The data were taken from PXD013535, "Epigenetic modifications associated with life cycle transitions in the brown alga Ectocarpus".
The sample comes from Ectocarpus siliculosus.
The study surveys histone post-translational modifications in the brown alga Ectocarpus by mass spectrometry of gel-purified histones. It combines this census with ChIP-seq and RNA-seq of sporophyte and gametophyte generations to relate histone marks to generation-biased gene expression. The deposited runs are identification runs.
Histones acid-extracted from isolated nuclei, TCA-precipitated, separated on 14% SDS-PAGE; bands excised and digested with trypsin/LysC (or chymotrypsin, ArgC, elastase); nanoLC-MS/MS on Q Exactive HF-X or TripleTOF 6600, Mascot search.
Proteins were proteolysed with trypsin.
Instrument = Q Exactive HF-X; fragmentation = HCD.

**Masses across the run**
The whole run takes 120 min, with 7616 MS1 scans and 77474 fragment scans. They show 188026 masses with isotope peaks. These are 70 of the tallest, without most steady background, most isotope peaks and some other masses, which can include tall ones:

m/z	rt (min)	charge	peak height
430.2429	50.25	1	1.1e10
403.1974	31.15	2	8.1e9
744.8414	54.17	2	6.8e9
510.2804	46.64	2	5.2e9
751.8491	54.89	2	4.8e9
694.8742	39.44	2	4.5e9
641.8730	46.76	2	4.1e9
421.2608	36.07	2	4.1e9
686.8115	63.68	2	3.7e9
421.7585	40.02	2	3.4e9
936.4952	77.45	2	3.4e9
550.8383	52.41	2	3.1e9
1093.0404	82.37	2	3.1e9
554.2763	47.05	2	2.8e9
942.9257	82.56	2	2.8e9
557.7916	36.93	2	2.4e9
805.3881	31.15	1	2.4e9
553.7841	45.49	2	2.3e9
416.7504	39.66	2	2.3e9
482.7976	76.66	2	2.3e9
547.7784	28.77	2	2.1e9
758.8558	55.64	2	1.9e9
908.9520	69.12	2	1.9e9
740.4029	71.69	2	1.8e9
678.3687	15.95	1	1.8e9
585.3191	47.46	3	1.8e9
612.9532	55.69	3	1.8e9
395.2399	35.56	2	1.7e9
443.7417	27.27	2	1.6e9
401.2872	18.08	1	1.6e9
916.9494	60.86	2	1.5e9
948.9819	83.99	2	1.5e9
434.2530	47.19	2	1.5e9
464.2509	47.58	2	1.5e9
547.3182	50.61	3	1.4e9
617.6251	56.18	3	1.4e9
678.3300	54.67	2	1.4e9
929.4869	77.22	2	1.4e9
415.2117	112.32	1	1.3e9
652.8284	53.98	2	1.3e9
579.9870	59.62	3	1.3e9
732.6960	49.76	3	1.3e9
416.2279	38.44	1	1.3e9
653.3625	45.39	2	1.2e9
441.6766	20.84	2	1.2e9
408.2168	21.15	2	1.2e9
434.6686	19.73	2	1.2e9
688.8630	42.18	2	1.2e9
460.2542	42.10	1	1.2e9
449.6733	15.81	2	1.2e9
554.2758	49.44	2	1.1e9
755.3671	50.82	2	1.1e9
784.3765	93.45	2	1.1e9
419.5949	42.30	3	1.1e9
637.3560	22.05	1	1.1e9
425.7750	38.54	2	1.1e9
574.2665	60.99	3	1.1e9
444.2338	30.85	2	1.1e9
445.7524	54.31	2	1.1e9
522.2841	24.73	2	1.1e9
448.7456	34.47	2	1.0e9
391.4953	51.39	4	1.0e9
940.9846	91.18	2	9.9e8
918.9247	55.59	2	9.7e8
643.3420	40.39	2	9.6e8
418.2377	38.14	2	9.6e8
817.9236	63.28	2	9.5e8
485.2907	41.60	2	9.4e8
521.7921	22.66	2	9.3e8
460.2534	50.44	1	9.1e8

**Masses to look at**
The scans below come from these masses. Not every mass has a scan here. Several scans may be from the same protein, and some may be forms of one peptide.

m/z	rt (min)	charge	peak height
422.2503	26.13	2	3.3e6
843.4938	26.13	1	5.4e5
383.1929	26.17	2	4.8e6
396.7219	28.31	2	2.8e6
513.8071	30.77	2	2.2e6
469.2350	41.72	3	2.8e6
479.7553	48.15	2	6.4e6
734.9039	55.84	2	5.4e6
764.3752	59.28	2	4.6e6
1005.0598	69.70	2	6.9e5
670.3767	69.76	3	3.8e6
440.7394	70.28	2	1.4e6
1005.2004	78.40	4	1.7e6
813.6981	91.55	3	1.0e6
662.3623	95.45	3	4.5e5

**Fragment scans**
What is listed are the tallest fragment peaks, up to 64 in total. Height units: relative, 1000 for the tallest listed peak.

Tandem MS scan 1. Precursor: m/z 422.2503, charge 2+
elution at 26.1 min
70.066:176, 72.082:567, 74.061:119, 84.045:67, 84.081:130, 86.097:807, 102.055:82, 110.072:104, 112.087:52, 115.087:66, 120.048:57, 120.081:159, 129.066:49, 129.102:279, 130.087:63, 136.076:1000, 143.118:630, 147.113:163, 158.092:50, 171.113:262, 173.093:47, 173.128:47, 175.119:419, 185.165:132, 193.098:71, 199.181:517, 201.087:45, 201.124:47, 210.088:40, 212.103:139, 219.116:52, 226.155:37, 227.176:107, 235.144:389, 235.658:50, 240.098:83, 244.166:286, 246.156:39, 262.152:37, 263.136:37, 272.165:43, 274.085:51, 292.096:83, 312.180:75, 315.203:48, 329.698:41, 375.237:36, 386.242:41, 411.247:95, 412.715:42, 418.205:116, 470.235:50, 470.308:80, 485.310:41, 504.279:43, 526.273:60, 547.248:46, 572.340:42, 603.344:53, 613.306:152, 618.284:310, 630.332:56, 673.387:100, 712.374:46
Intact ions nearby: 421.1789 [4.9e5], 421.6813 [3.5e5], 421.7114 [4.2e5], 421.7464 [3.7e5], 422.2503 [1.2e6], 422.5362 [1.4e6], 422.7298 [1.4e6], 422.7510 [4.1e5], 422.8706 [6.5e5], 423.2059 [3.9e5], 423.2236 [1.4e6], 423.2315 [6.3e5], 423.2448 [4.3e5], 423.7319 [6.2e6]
Rank 1: AVTSVAAPK
P(correct): 0.99
Peak labels: 147.113: y1, 244.166: y2, 315.203: y3, 386.242: y4, 485.310: y5, 572.340: y6, 673.387: y7, 171.113: b2, 272.165: b3, 129.102: y1-H2O, 130.087: y1-NH3, 226.155: y2-H2O, 143.118: a2, 70.066: immonium P, 72.082: immonium V, 74.061: immonium T, 84.081: immonium K-NH3
Likely co-fragmented peptide: YVGSM[+15.9949]VSDVHR, charge 3, m/z 422.54; its peaks: 175.119: y1, 312.180: y2, 411.247: y3, 526.273: y4, 613.306: y5, 712.374: y6

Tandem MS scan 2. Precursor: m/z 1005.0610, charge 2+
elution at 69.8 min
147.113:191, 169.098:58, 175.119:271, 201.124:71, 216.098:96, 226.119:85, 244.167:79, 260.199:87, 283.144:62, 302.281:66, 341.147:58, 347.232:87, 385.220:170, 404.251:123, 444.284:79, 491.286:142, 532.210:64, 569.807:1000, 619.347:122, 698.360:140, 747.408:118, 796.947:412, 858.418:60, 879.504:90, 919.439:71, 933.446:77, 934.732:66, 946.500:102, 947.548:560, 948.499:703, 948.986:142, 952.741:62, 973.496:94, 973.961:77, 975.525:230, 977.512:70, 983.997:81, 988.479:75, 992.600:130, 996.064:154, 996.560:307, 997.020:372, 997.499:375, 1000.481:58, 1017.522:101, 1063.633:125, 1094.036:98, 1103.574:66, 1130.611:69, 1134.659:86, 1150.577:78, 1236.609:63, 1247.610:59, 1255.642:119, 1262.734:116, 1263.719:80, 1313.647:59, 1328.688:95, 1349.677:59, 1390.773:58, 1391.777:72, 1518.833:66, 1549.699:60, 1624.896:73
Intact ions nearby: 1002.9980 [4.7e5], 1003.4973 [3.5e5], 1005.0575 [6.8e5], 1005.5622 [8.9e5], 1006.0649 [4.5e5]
Rank 1: DLRPGNLLLAAQGAGASGSLK
P(correct): 0.99
Peak labels: 147.113: y1, 260.199: y2, 347.232: y3, 404.251: y4, 491.286: y5, 619.347: y7, 747.408: y9, 946.500: y11, 1017.522: y12, 1130.611: y13, 1624.896: y18, 947.548: y20^2, 385.220: b3, 879.504: b8, 992.600: b9, 1063.633: b10, 1134.659: b11, 1262.734: b12, 1390.773: b14, 1518.833: b16, 858.418: y10-NH3, 201.124: a2, 996.064: precursor-H2O^2, 996.560: precursor-NH3^2, 216.098: int(GAS), 1391.777: b14 isotope

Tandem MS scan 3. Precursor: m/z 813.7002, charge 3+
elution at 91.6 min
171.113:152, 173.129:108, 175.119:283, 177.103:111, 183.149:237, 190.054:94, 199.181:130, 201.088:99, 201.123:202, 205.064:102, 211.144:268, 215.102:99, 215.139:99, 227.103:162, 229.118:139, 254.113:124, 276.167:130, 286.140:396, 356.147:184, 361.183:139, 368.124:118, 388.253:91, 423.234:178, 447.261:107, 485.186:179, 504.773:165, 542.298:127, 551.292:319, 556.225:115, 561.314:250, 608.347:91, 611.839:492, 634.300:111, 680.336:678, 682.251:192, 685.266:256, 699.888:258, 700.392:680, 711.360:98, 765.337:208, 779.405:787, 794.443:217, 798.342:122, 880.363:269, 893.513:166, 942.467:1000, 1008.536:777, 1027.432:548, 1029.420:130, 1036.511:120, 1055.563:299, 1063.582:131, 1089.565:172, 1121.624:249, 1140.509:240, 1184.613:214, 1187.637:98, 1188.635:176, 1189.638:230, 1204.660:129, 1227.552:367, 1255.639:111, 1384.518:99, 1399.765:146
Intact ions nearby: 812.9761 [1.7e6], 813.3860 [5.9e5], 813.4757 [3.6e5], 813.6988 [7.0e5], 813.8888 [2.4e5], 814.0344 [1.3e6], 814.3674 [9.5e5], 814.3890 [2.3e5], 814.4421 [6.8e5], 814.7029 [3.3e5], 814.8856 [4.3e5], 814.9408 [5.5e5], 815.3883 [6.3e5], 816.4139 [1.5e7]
Rank 1: GFC[+71.0371]GTYPEEEAELYVEQFTR
P(correct): 0.60
Runners-up: anything else 0.40
Peak labels: 175.119: y1, 276.167: y2, 423.234: y3, 551.292: y4, 680.336: y5, 779.405: y6, 942.467: y7, 1055.563: y8, 1184.613: y9, 1255.639: y10, 1384.518: b12, 177.103: a2, 356.147: int(PEE), 485.186: int(PEEE), 556.225: int(PEEEA), 685.266: int(PEEEAE)

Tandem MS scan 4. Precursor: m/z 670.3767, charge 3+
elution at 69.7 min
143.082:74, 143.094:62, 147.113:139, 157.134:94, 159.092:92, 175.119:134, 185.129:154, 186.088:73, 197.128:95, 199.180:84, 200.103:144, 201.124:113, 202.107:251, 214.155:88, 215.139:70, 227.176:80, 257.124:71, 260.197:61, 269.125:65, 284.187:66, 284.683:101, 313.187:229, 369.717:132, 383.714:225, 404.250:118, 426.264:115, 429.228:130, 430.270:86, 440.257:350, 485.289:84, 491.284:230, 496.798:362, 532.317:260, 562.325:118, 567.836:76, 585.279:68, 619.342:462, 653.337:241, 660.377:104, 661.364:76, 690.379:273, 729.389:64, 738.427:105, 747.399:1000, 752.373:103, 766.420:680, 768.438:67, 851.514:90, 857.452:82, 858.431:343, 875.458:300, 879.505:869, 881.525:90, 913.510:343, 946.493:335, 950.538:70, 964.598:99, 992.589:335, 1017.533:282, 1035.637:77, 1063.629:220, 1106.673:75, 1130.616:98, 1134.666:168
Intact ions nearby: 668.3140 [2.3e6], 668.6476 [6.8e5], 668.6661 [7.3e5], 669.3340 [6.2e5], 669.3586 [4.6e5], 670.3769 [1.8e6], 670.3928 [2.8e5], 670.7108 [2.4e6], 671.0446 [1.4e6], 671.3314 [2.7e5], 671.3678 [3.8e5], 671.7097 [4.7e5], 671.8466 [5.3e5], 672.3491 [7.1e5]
The same neutral mass as scan 2, at another charge and at about the same time. Shared peaks include scan 2's y2, y4, y5, y7, y9, y11, y12 and y13.
Rank 1: DLRPGNLLLAAQGAGASGSLK
P(correct): 0.99
Peak labels: 147.113: y1, 260.197: y2, 404.250: y4, 491.284: y5, 562.325: y6, 619.342: y7, 690.379: y8, 747.399: y9, 875.458: y10, 946.493: y11, 1017.533: y12, 1130.616: y13, 653.337: b6, 766.420: b7, 383.714: b7^2, 879.505: b8, 440.257: b8^2, 992.589: b9, 496.798: b9^2, 1063.629: b10, 532.317: b10^2, 1134.666: b11, 567.836: b11^2, 660.377: b13^2, 729.389: y9-H2O, 857.452: y10-H2O, 858.431: y10-NH3, 429.228: y10-H2O^2, 201.124: a2, 738.427: a7, 851.514: a8, 964.598: a9, 1035.637: a10, 1106.673: a11, 143.082: int(AA), 157.134: int(LA-CO), 185.129: int(LA), 186.088: int(QG), 199.180: int(LL-CO), 200.103: int(AQ), 227.176: int(LL), 257.124: int(AQG), 269.125: int(PGN)

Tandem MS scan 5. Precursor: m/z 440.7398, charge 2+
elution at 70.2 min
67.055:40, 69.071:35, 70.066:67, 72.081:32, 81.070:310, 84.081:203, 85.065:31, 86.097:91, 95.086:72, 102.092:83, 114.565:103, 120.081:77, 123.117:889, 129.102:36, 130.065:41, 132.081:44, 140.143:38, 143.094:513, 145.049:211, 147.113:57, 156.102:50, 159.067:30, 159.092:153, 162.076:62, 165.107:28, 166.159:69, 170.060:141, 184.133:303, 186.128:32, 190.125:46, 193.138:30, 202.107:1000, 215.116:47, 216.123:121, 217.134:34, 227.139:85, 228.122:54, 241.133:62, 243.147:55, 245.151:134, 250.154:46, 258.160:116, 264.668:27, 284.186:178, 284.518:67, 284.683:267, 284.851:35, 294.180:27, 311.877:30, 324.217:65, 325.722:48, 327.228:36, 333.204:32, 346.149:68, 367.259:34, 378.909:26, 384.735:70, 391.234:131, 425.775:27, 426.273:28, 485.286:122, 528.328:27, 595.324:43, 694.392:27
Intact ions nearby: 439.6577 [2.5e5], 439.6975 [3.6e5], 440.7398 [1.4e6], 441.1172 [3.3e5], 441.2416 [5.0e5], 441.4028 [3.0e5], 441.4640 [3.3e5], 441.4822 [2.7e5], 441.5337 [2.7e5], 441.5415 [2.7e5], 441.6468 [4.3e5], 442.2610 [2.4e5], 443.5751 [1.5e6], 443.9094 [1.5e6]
Rank 1: WVGFPFK
P(correct): 0.90
Peak labels: 147.113: y1, 294.180: y2, 391.234: y3, 595.324: y5, 694.392: y6, 129.102: y1-H2O, 258.160: a2, 70.066: immonium P, 72.081: immonium V, 84.081: immonium K-NH3, 120.081: immonium F, 159.092: immonium W

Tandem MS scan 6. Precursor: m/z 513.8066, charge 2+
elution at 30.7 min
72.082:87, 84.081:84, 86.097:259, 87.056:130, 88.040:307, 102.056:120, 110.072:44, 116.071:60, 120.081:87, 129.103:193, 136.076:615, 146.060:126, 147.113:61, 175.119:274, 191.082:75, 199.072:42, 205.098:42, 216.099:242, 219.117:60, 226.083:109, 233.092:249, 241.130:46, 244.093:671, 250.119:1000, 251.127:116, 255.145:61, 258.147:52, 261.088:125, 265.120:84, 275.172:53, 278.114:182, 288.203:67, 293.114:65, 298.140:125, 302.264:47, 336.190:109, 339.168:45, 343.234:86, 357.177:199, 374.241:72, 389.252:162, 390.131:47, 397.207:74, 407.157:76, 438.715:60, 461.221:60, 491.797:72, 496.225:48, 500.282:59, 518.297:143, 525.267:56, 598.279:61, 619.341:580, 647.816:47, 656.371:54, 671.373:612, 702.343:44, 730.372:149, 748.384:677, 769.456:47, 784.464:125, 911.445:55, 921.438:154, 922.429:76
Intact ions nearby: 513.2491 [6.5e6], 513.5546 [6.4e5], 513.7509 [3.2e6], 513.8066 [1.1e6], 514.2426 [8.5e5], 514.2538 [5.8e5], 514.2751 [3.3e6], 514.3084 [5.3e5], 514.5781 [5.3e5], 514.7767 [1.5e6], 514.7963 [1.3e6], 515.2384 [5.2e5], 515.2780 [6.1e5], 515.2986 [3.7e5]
Rank 1: TRLEGVVPR
P(correct): 0.75
Runners-up: anything else 0.25
Peak labels: 175.119: y1, 769.456: y7, 500.282: b4, 656.371: b6, 255.145: y2-NH3, 241.130: b2-NH3, 72.082: immonium V, 86.097: immonium L/I, 102.056: immonium E
Likely co-fragmented peptide: NYETETLR, charge 2, m/z 513.25; its peaks: 278.114: b2, 288.203: y2, 389.252: y3, 407.157: b3, 619.341: y5, 748.384: y6, 911.445: y7

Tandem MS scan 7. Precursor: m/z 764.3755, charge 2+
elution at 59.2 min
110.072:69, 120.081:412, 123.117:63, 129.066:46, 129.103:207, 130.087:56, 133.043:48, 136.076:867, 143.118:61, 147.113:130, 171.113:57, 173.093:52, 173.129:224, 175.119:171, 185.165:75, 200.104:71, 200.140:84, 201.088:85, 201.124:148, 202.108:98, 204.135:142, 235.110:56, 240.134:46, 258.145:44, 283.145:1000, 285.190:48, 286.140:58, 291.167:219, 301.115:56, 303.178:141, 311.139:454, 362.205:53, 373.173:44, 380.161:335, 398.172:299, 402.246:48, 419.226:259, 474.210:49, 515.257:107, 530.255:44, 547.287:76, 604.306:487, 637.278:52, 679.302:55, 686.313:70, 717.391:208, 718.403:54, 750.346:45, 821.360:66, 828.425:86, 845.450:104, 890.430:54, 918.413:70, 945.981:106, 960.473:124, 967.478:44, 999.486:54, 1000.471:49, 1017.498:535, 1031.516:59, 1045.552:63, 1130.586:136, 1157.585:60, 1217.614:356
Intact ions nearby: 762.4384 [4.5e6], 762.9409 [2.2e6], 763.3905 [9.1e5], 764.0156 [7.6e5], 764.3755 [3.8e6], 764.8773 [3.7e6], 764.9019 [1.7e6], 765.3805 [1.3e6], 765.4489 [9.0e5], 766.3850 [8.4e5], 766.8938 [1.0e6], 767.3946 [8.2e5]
Rank 1: YFSLGDQLGQGASGK
P(correct): 0.99
Peak labels: 147.113: y1, 204.135: y2, 291.167: y3, 362.205: y4, 419.226: y5, 547.287: y6, 604.306: y7, 717.391: y8, 845.450: y9, 960.473: y10, 1017.498: y11, 1130.586: y12, 1217.614: y13, 311.139: b2, 398.172: b3, 129.103: y1-H2O, 130.087: y1-NH3, 530.255: y6-NH3, 828.425: y9-NH3, 999.486: y11-H2O, 1000.471: y11-NH3, 380.161: b3-H2O, 283.145: a2, 129.066: int(GA), 143.118: int(LG-CO), 171.113: int(LG), 173.129: int(SL-CO), 201.124: int(SL), 235.110: int(FS), 240.134: int(SLG-H2O), 258.145: int(SLG), 286.140: int(LGD), 301.115: int(GDQ), 373.173: int(SLGD), 120.081: immonium F, 136.076: immonium Y

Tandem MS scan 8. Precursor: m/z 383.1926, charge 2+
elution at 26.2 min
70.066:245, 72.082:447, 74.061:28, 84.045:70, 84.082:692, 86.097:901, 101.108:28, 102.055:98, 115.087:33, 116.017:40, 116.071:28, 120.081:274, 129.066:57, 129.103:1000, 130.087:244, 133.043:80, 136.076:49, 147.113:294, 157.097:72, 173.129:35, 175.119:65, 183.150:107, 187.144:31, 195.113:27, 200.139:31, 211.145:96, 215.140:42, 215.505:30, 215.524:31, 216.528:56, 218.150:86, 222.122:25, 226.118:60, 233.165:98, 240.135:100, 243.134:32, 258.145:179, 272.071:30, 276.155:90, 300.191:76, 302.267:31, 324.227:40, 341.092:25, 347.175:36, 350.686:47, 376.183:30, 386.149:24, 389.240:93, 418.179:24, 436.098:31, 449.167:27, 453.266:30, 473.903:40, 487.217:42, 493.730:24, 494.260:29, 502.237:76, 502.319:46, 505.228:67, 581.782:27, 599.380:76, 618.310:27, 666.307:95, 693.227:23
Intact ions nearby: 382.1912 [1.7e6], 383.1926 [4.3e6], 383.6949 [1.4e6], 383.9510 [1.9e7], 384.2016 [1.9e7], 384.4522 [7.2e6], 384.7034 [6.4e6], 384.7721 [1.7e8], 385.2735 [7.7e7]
Rank 1: VGDFEAK
P(correct): 0.95
Peak labels: 147.113: y1, 218.150: y2, 494.260: y4, 666.307: y6, 157.097: b2, 130.087: y1-NH3, 200.139: y2-H2O, 129.103: a2, 449.167: int(GDFE), 72.082: immonium V, 84.045: immonium E-H2O, 84.082: immonium K-NH3, 101.108: immonium K, 102.055: immonium E, 120.081: immonium F

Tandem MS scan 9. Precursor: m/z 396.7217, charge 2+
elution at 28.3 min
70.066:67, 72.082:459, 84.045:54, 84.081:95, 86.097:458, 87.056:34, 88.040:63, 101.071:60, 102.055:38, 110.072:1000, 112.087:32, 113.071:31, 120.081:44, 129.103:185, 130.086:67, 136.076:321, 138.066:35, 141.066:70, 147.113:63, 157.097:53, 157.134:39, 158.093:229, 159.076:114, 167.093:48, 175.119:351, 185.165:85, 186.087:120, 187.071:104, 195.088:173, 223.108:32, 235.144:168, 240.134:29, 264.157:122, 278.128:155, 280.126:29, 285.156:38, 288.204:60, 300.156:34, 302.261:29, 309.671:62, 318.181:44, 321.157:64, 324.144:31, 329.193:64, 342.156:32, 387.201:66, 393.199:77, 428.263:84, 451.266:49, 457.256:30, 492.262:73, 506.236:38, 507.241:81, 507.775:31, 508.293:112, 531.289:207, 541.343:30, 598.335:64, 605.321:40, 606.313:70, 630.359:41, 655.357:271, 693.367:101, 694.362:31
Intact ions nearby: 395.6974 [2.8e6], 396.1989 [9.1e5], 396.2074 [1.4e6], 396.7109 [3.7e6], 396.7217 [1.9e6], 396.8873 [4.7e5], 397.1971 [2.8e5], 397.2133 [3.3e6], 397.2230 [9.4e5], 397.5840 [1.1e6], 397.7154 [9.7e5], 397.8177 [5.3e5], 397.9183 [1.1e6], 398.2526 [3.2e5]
Rank 1: VGQGYLR
P(correct): 0.99
Peak labels: 175.119: y1, 288.204: y2, 451.266: y3, 508.293: y4, 693.367: y6, 157.097: b2, 285.156: b3, 158.093: y1-NH3, 129.103: a2, 72.082: immonium V, 84.045: immonium Q-NH3, 86.097: immonium L/I, 101.071: immonium Q, 112.087: immonium R-NH3, 136.076: immonium Y

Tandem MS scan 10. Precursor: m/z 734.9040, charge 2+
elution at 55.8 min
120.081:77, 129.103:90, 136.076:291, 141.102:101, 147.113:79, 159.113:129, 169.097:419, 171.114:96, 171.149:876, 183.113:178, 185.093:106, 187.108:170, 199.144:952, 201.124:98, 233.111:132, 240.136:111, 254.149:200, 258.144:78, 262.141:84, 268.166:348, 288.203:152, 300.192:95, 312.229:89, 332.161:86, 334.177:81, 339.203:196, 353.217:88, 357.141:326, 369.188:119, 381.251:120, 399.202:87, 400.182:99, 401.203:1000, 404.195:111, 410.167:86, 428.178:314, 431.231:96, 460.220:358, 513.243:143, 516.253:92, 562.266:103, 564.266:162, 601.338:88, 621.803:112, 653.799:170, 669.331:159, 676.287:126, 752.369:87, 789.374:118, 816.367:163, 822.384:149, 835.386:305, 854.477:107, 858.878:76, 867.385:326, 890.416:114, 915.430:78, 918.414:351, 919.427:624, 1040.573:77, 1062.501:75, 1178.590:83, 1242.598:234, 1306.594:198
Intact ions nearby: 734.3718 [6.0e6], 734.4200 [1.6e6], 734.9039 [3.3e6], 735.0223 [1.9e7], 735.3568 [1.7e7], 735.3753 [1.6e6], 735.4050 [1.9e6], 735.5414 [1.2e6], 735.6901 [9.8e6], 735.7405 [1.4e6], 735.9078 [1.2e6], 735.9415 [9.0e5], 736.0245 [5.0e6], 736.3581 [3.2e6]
Rank 1: no confident match
Some peaks fit a peptide that may have been co-isolated: VVISAPSGDAPM[+15.9949]FVM[+15.9949]GVNHDK, charge 3, m/z 735.02; its peaks: 147.113: y1, 199.144: b2, 262.141: y2, 312.229: b3, 513.243: y4, 669.331: y6, 816.367: y7, 915.430: y8, 1062.501: y9, 1306.594: y11

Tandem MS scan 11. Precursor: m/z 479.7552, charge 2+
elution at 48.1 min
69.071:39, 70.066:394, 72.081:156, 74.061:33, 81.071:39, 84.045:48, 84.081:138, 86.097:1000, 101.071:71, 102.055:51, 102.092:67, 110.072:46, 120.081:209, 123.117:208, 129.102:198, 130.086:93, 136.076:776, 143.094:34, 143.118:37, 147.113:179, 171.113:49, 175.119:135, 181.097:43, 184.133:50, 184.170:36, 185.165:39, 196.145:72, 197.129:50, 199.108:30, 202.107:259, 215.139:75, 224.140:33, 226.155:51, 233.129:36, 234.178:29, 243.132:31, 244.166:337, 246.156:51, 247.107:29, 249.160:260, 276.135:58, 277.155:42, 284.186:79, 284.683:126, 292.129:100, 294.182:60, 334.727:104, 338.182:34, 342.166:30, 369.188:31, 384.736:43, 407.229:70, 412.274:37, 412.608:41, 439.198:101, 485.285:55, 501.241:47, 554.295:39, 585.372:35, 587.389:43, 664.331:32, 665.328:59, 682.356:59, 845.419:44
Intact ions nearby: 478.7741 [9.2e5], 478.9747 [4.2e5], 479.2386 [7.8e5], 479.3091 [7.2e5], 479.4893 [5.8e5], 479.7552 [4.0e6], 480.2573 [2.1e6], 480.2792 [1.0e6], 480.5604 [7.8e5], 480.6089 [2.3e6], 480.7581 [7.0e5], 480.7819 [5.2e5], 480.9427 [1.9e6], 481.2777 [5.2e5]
Rank 1: IYQFYPK
P(correct): 0.99
Peak labels: 147.113: y1, 244.166: y2, 407.229: y3, 554.295: y4, 682.356: y5, 845.419: y6, 277.155: b2, 129.102: y1-H2O, 130.086: y1-NH3, 226.155: y2-H2O, 665.328: y5-NH3, 249.160: a2, 276.135: int(QF), 292.129: int(YQ), 439.198: int(YQF), 70.066: immonium P, 84.045: immonium Q-NH3, 84.081: immonium K-NH3, 86.097: immonium L/I, 101.071: immonium Q, 120.081: immonium F, 136.076: immonium Y

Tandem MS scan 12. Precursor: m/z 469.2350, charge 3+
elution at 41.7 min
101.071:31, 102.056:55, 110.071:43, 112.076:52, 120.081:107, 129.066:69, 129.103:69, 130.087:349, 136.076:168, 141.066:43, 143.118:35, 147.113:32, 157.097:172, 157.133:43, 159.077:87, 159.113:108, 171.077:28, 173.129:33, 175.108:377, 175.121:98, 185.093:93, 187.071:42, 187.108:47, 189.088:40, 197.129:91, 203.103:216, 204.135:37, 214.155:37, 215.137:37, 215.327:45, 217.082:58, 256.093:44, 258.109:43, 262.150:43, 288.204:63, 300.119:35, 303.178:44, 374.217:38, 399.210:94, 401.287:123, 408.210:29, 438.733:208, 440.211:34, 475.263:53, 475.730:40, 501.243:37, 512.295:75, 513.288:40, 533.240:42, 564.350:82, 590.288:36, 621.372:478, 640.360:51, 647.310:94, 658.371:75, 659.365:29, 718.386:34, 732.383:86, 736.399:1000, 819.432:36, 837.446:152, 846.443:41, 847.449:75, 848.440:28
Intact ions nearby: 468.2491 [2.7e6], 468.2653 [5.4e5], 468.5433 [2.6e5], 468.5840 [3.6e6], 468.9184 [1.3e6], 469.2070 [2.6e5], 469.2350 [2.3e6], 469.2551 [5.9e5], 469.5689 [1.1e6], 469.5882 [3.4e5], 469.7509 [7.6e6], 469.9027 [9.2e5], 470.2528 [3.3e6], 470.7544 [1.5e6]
Rank 1: QLVDAM[+15.9949]GYIHSR
P(correct): 0.90
Peak labels: 175.121: y1, 262.150: y2, 399.210: y3, 512.295: y4, 732.383: y6, 440.211: y7^2, 475.730: y8^2, 533.240: y9^2, 408.210: y7-CH4SO^2, 501.243: y9-CH4SO^2, 101.071: a1, 214.155: a2, 110.071: immonium H, 136.076: immonium Y
Likely co-fragmented peptide: TTDGYLLR, charge 2, m/z 469.75; its peaks: 203.103: b2, 288.204: y2, 401.287: y3, 564.350: y4, 621.372: y5, 736.399: y6, 837.446: y7

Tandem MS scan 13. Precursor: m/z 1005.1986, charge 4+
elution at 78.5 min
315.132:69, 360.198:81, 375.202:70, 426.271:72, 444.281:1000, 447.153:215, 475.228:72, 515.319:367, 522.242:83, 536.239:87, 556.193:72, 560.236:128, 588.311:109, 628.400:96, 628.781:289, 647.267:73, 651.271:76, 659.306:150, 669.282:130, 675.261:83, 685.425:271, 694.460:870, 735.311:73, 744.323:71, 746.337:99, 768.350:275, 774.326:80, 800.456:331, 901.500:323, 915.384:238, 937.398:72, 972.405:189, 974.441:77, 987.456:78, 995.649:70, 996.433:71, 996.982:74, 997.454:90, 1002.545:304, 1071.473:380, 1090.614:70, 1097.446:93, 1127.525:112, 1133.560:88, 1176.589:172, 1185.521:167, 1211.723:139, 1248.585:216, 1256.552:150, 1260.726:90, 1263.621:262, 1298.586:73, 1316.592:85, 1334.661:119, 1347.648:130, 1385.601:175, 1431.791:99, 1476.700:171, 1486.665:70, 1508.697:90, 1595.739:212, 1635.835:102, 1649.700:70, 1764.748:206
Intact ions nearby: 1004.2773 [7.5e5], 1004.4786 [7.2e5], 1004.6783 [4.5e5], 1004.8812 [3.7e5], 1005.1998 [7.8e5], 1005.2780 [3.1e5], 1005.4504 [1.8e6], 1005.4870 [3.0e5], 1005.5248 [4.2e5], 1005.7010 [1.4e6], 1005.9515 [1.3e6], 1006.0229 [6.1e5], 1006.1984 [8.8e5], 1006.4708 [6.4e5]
Rank 1: no confident match

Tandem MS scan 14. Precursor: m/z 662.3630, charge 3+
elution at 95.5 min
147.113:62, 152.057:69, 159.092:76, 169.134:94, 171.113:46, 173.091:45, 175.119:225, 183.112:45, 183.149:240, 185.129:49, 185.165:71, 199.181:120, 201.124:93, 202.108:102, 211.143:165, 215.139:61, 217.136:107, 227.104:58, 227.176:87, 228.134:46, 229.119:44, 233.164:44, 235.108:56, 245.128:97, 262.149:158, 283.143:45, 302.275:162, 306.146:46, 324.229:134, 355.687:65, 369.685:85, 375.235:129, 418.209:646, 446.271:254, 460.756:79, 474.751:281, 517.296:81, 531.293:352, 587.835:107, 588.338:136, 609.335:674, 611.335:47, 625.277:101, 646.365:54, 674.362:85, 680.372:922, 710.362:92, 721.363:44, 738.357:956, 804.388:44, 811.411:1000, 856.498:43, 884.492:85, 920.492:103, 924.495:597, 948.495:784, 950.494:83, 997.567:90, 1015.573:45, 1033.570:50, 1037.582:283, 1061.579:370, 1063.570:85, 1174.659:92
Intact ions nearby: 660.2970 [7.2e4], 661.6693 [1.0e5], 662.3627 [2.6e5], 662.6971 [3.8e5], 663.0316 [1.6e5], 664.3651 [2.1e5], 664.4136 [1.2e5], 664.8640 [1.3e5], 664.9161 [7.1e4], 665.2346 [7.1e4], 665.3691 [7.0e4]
Rank 1: M[+15.9949]RYTGLPILLMAYALSR
P(correct): 0.99
Peak labels: 175.119: y1, 262.149: y2, 375.235: y3, 446.271: y4, 609.335: y5, 680.372: y6, 811.411: y7, 924.495: y8, 1037.582: y9, 625.277: b5, 738.357: b6, 369.685: b6^2, 418.209: b7^2, 948.495: b8, 474.751: b8^2, 1061.579: b9, 531.293: b9^2, 1174.659: b10, 587.835: b10^2, 674.362: b6-CH4SO, 884.492: b8-CH4SO, 710.362: a6, 171.113: int(GL), 183.112: int(LS-H2O), 183.149: int(LP-CO), 185.129: int(AL), 199.181: int(IL-CO), 201.124: int(LS), 211.143: int(LP), 227.176: int(IL), 235.108: int(AY), 306.146: int(AYA), 324.229: int(LPI), 588.338: b10^2 isotope

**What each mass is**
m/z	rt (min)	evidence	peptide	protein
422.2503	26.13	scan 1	AVTSVAAPK	Adaptor protein ClpS core domain-containing protein (D8LIM3)
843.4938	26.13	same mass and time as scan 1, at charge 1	AVTSVAAPK	Adaptor protein ClpS core domain-containing protein (D8LIM3)
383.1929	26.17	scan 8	VGDFEAK	CAMK
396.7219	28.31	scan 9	VGQGYLR	Uncharacterized protein (D7FZG2)
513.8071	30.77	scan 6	TRLEGVVPR (uncertain)	Uncharacterized protein (D7FZG2), if the peptide is right
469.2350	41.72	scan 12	QLVDAM[+15.9949]GYIHSR	CAMK
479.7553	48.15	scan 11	IYQFYPK	CAMK
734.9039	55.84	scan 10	unknown	-
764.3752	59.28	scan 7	YFSLGDQLGQGASGK	CAMK
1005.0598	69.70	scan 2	DLRPGNLLLAAQGAGASGSLK	CAMK
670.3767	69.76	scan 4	DLRPGNLLLAAQGAGASGSLK	CAMK
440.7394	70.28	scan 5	WVGFPFK	Uncharacterized protein (D7FZG2)
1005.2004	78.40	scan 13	unknown	-
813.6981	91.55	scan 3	GFC[+71.0371]GTYPEEEAELYVEQFTR (uncertain)	Adaptor protein ClpS core domain-containing protein (D8LIM3), if the peptide is right
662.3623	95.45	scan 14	M[+15.9949]RYTGLPILLMAYALSR	Uncharacterized protein (D7FZG2)

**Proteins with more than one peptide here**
- Scans 2, 4, 7, 8, 11 and 12: 5 peptides of Myosin light chain kinase (MLCK) (CAMK, D8LEF0). These scans cover residues 32-38, 43-57, 111-117, 155-166 and 172-192 of its 687 residues.
- Scans 5, 9 and 14: 3 peptides of Uncharacterized protein (Esi_0367_0016, D7FZG2). These scans cover residues 149-165, 222-228 and 265-271 of its 371 residues. Scan 6 may belong here too.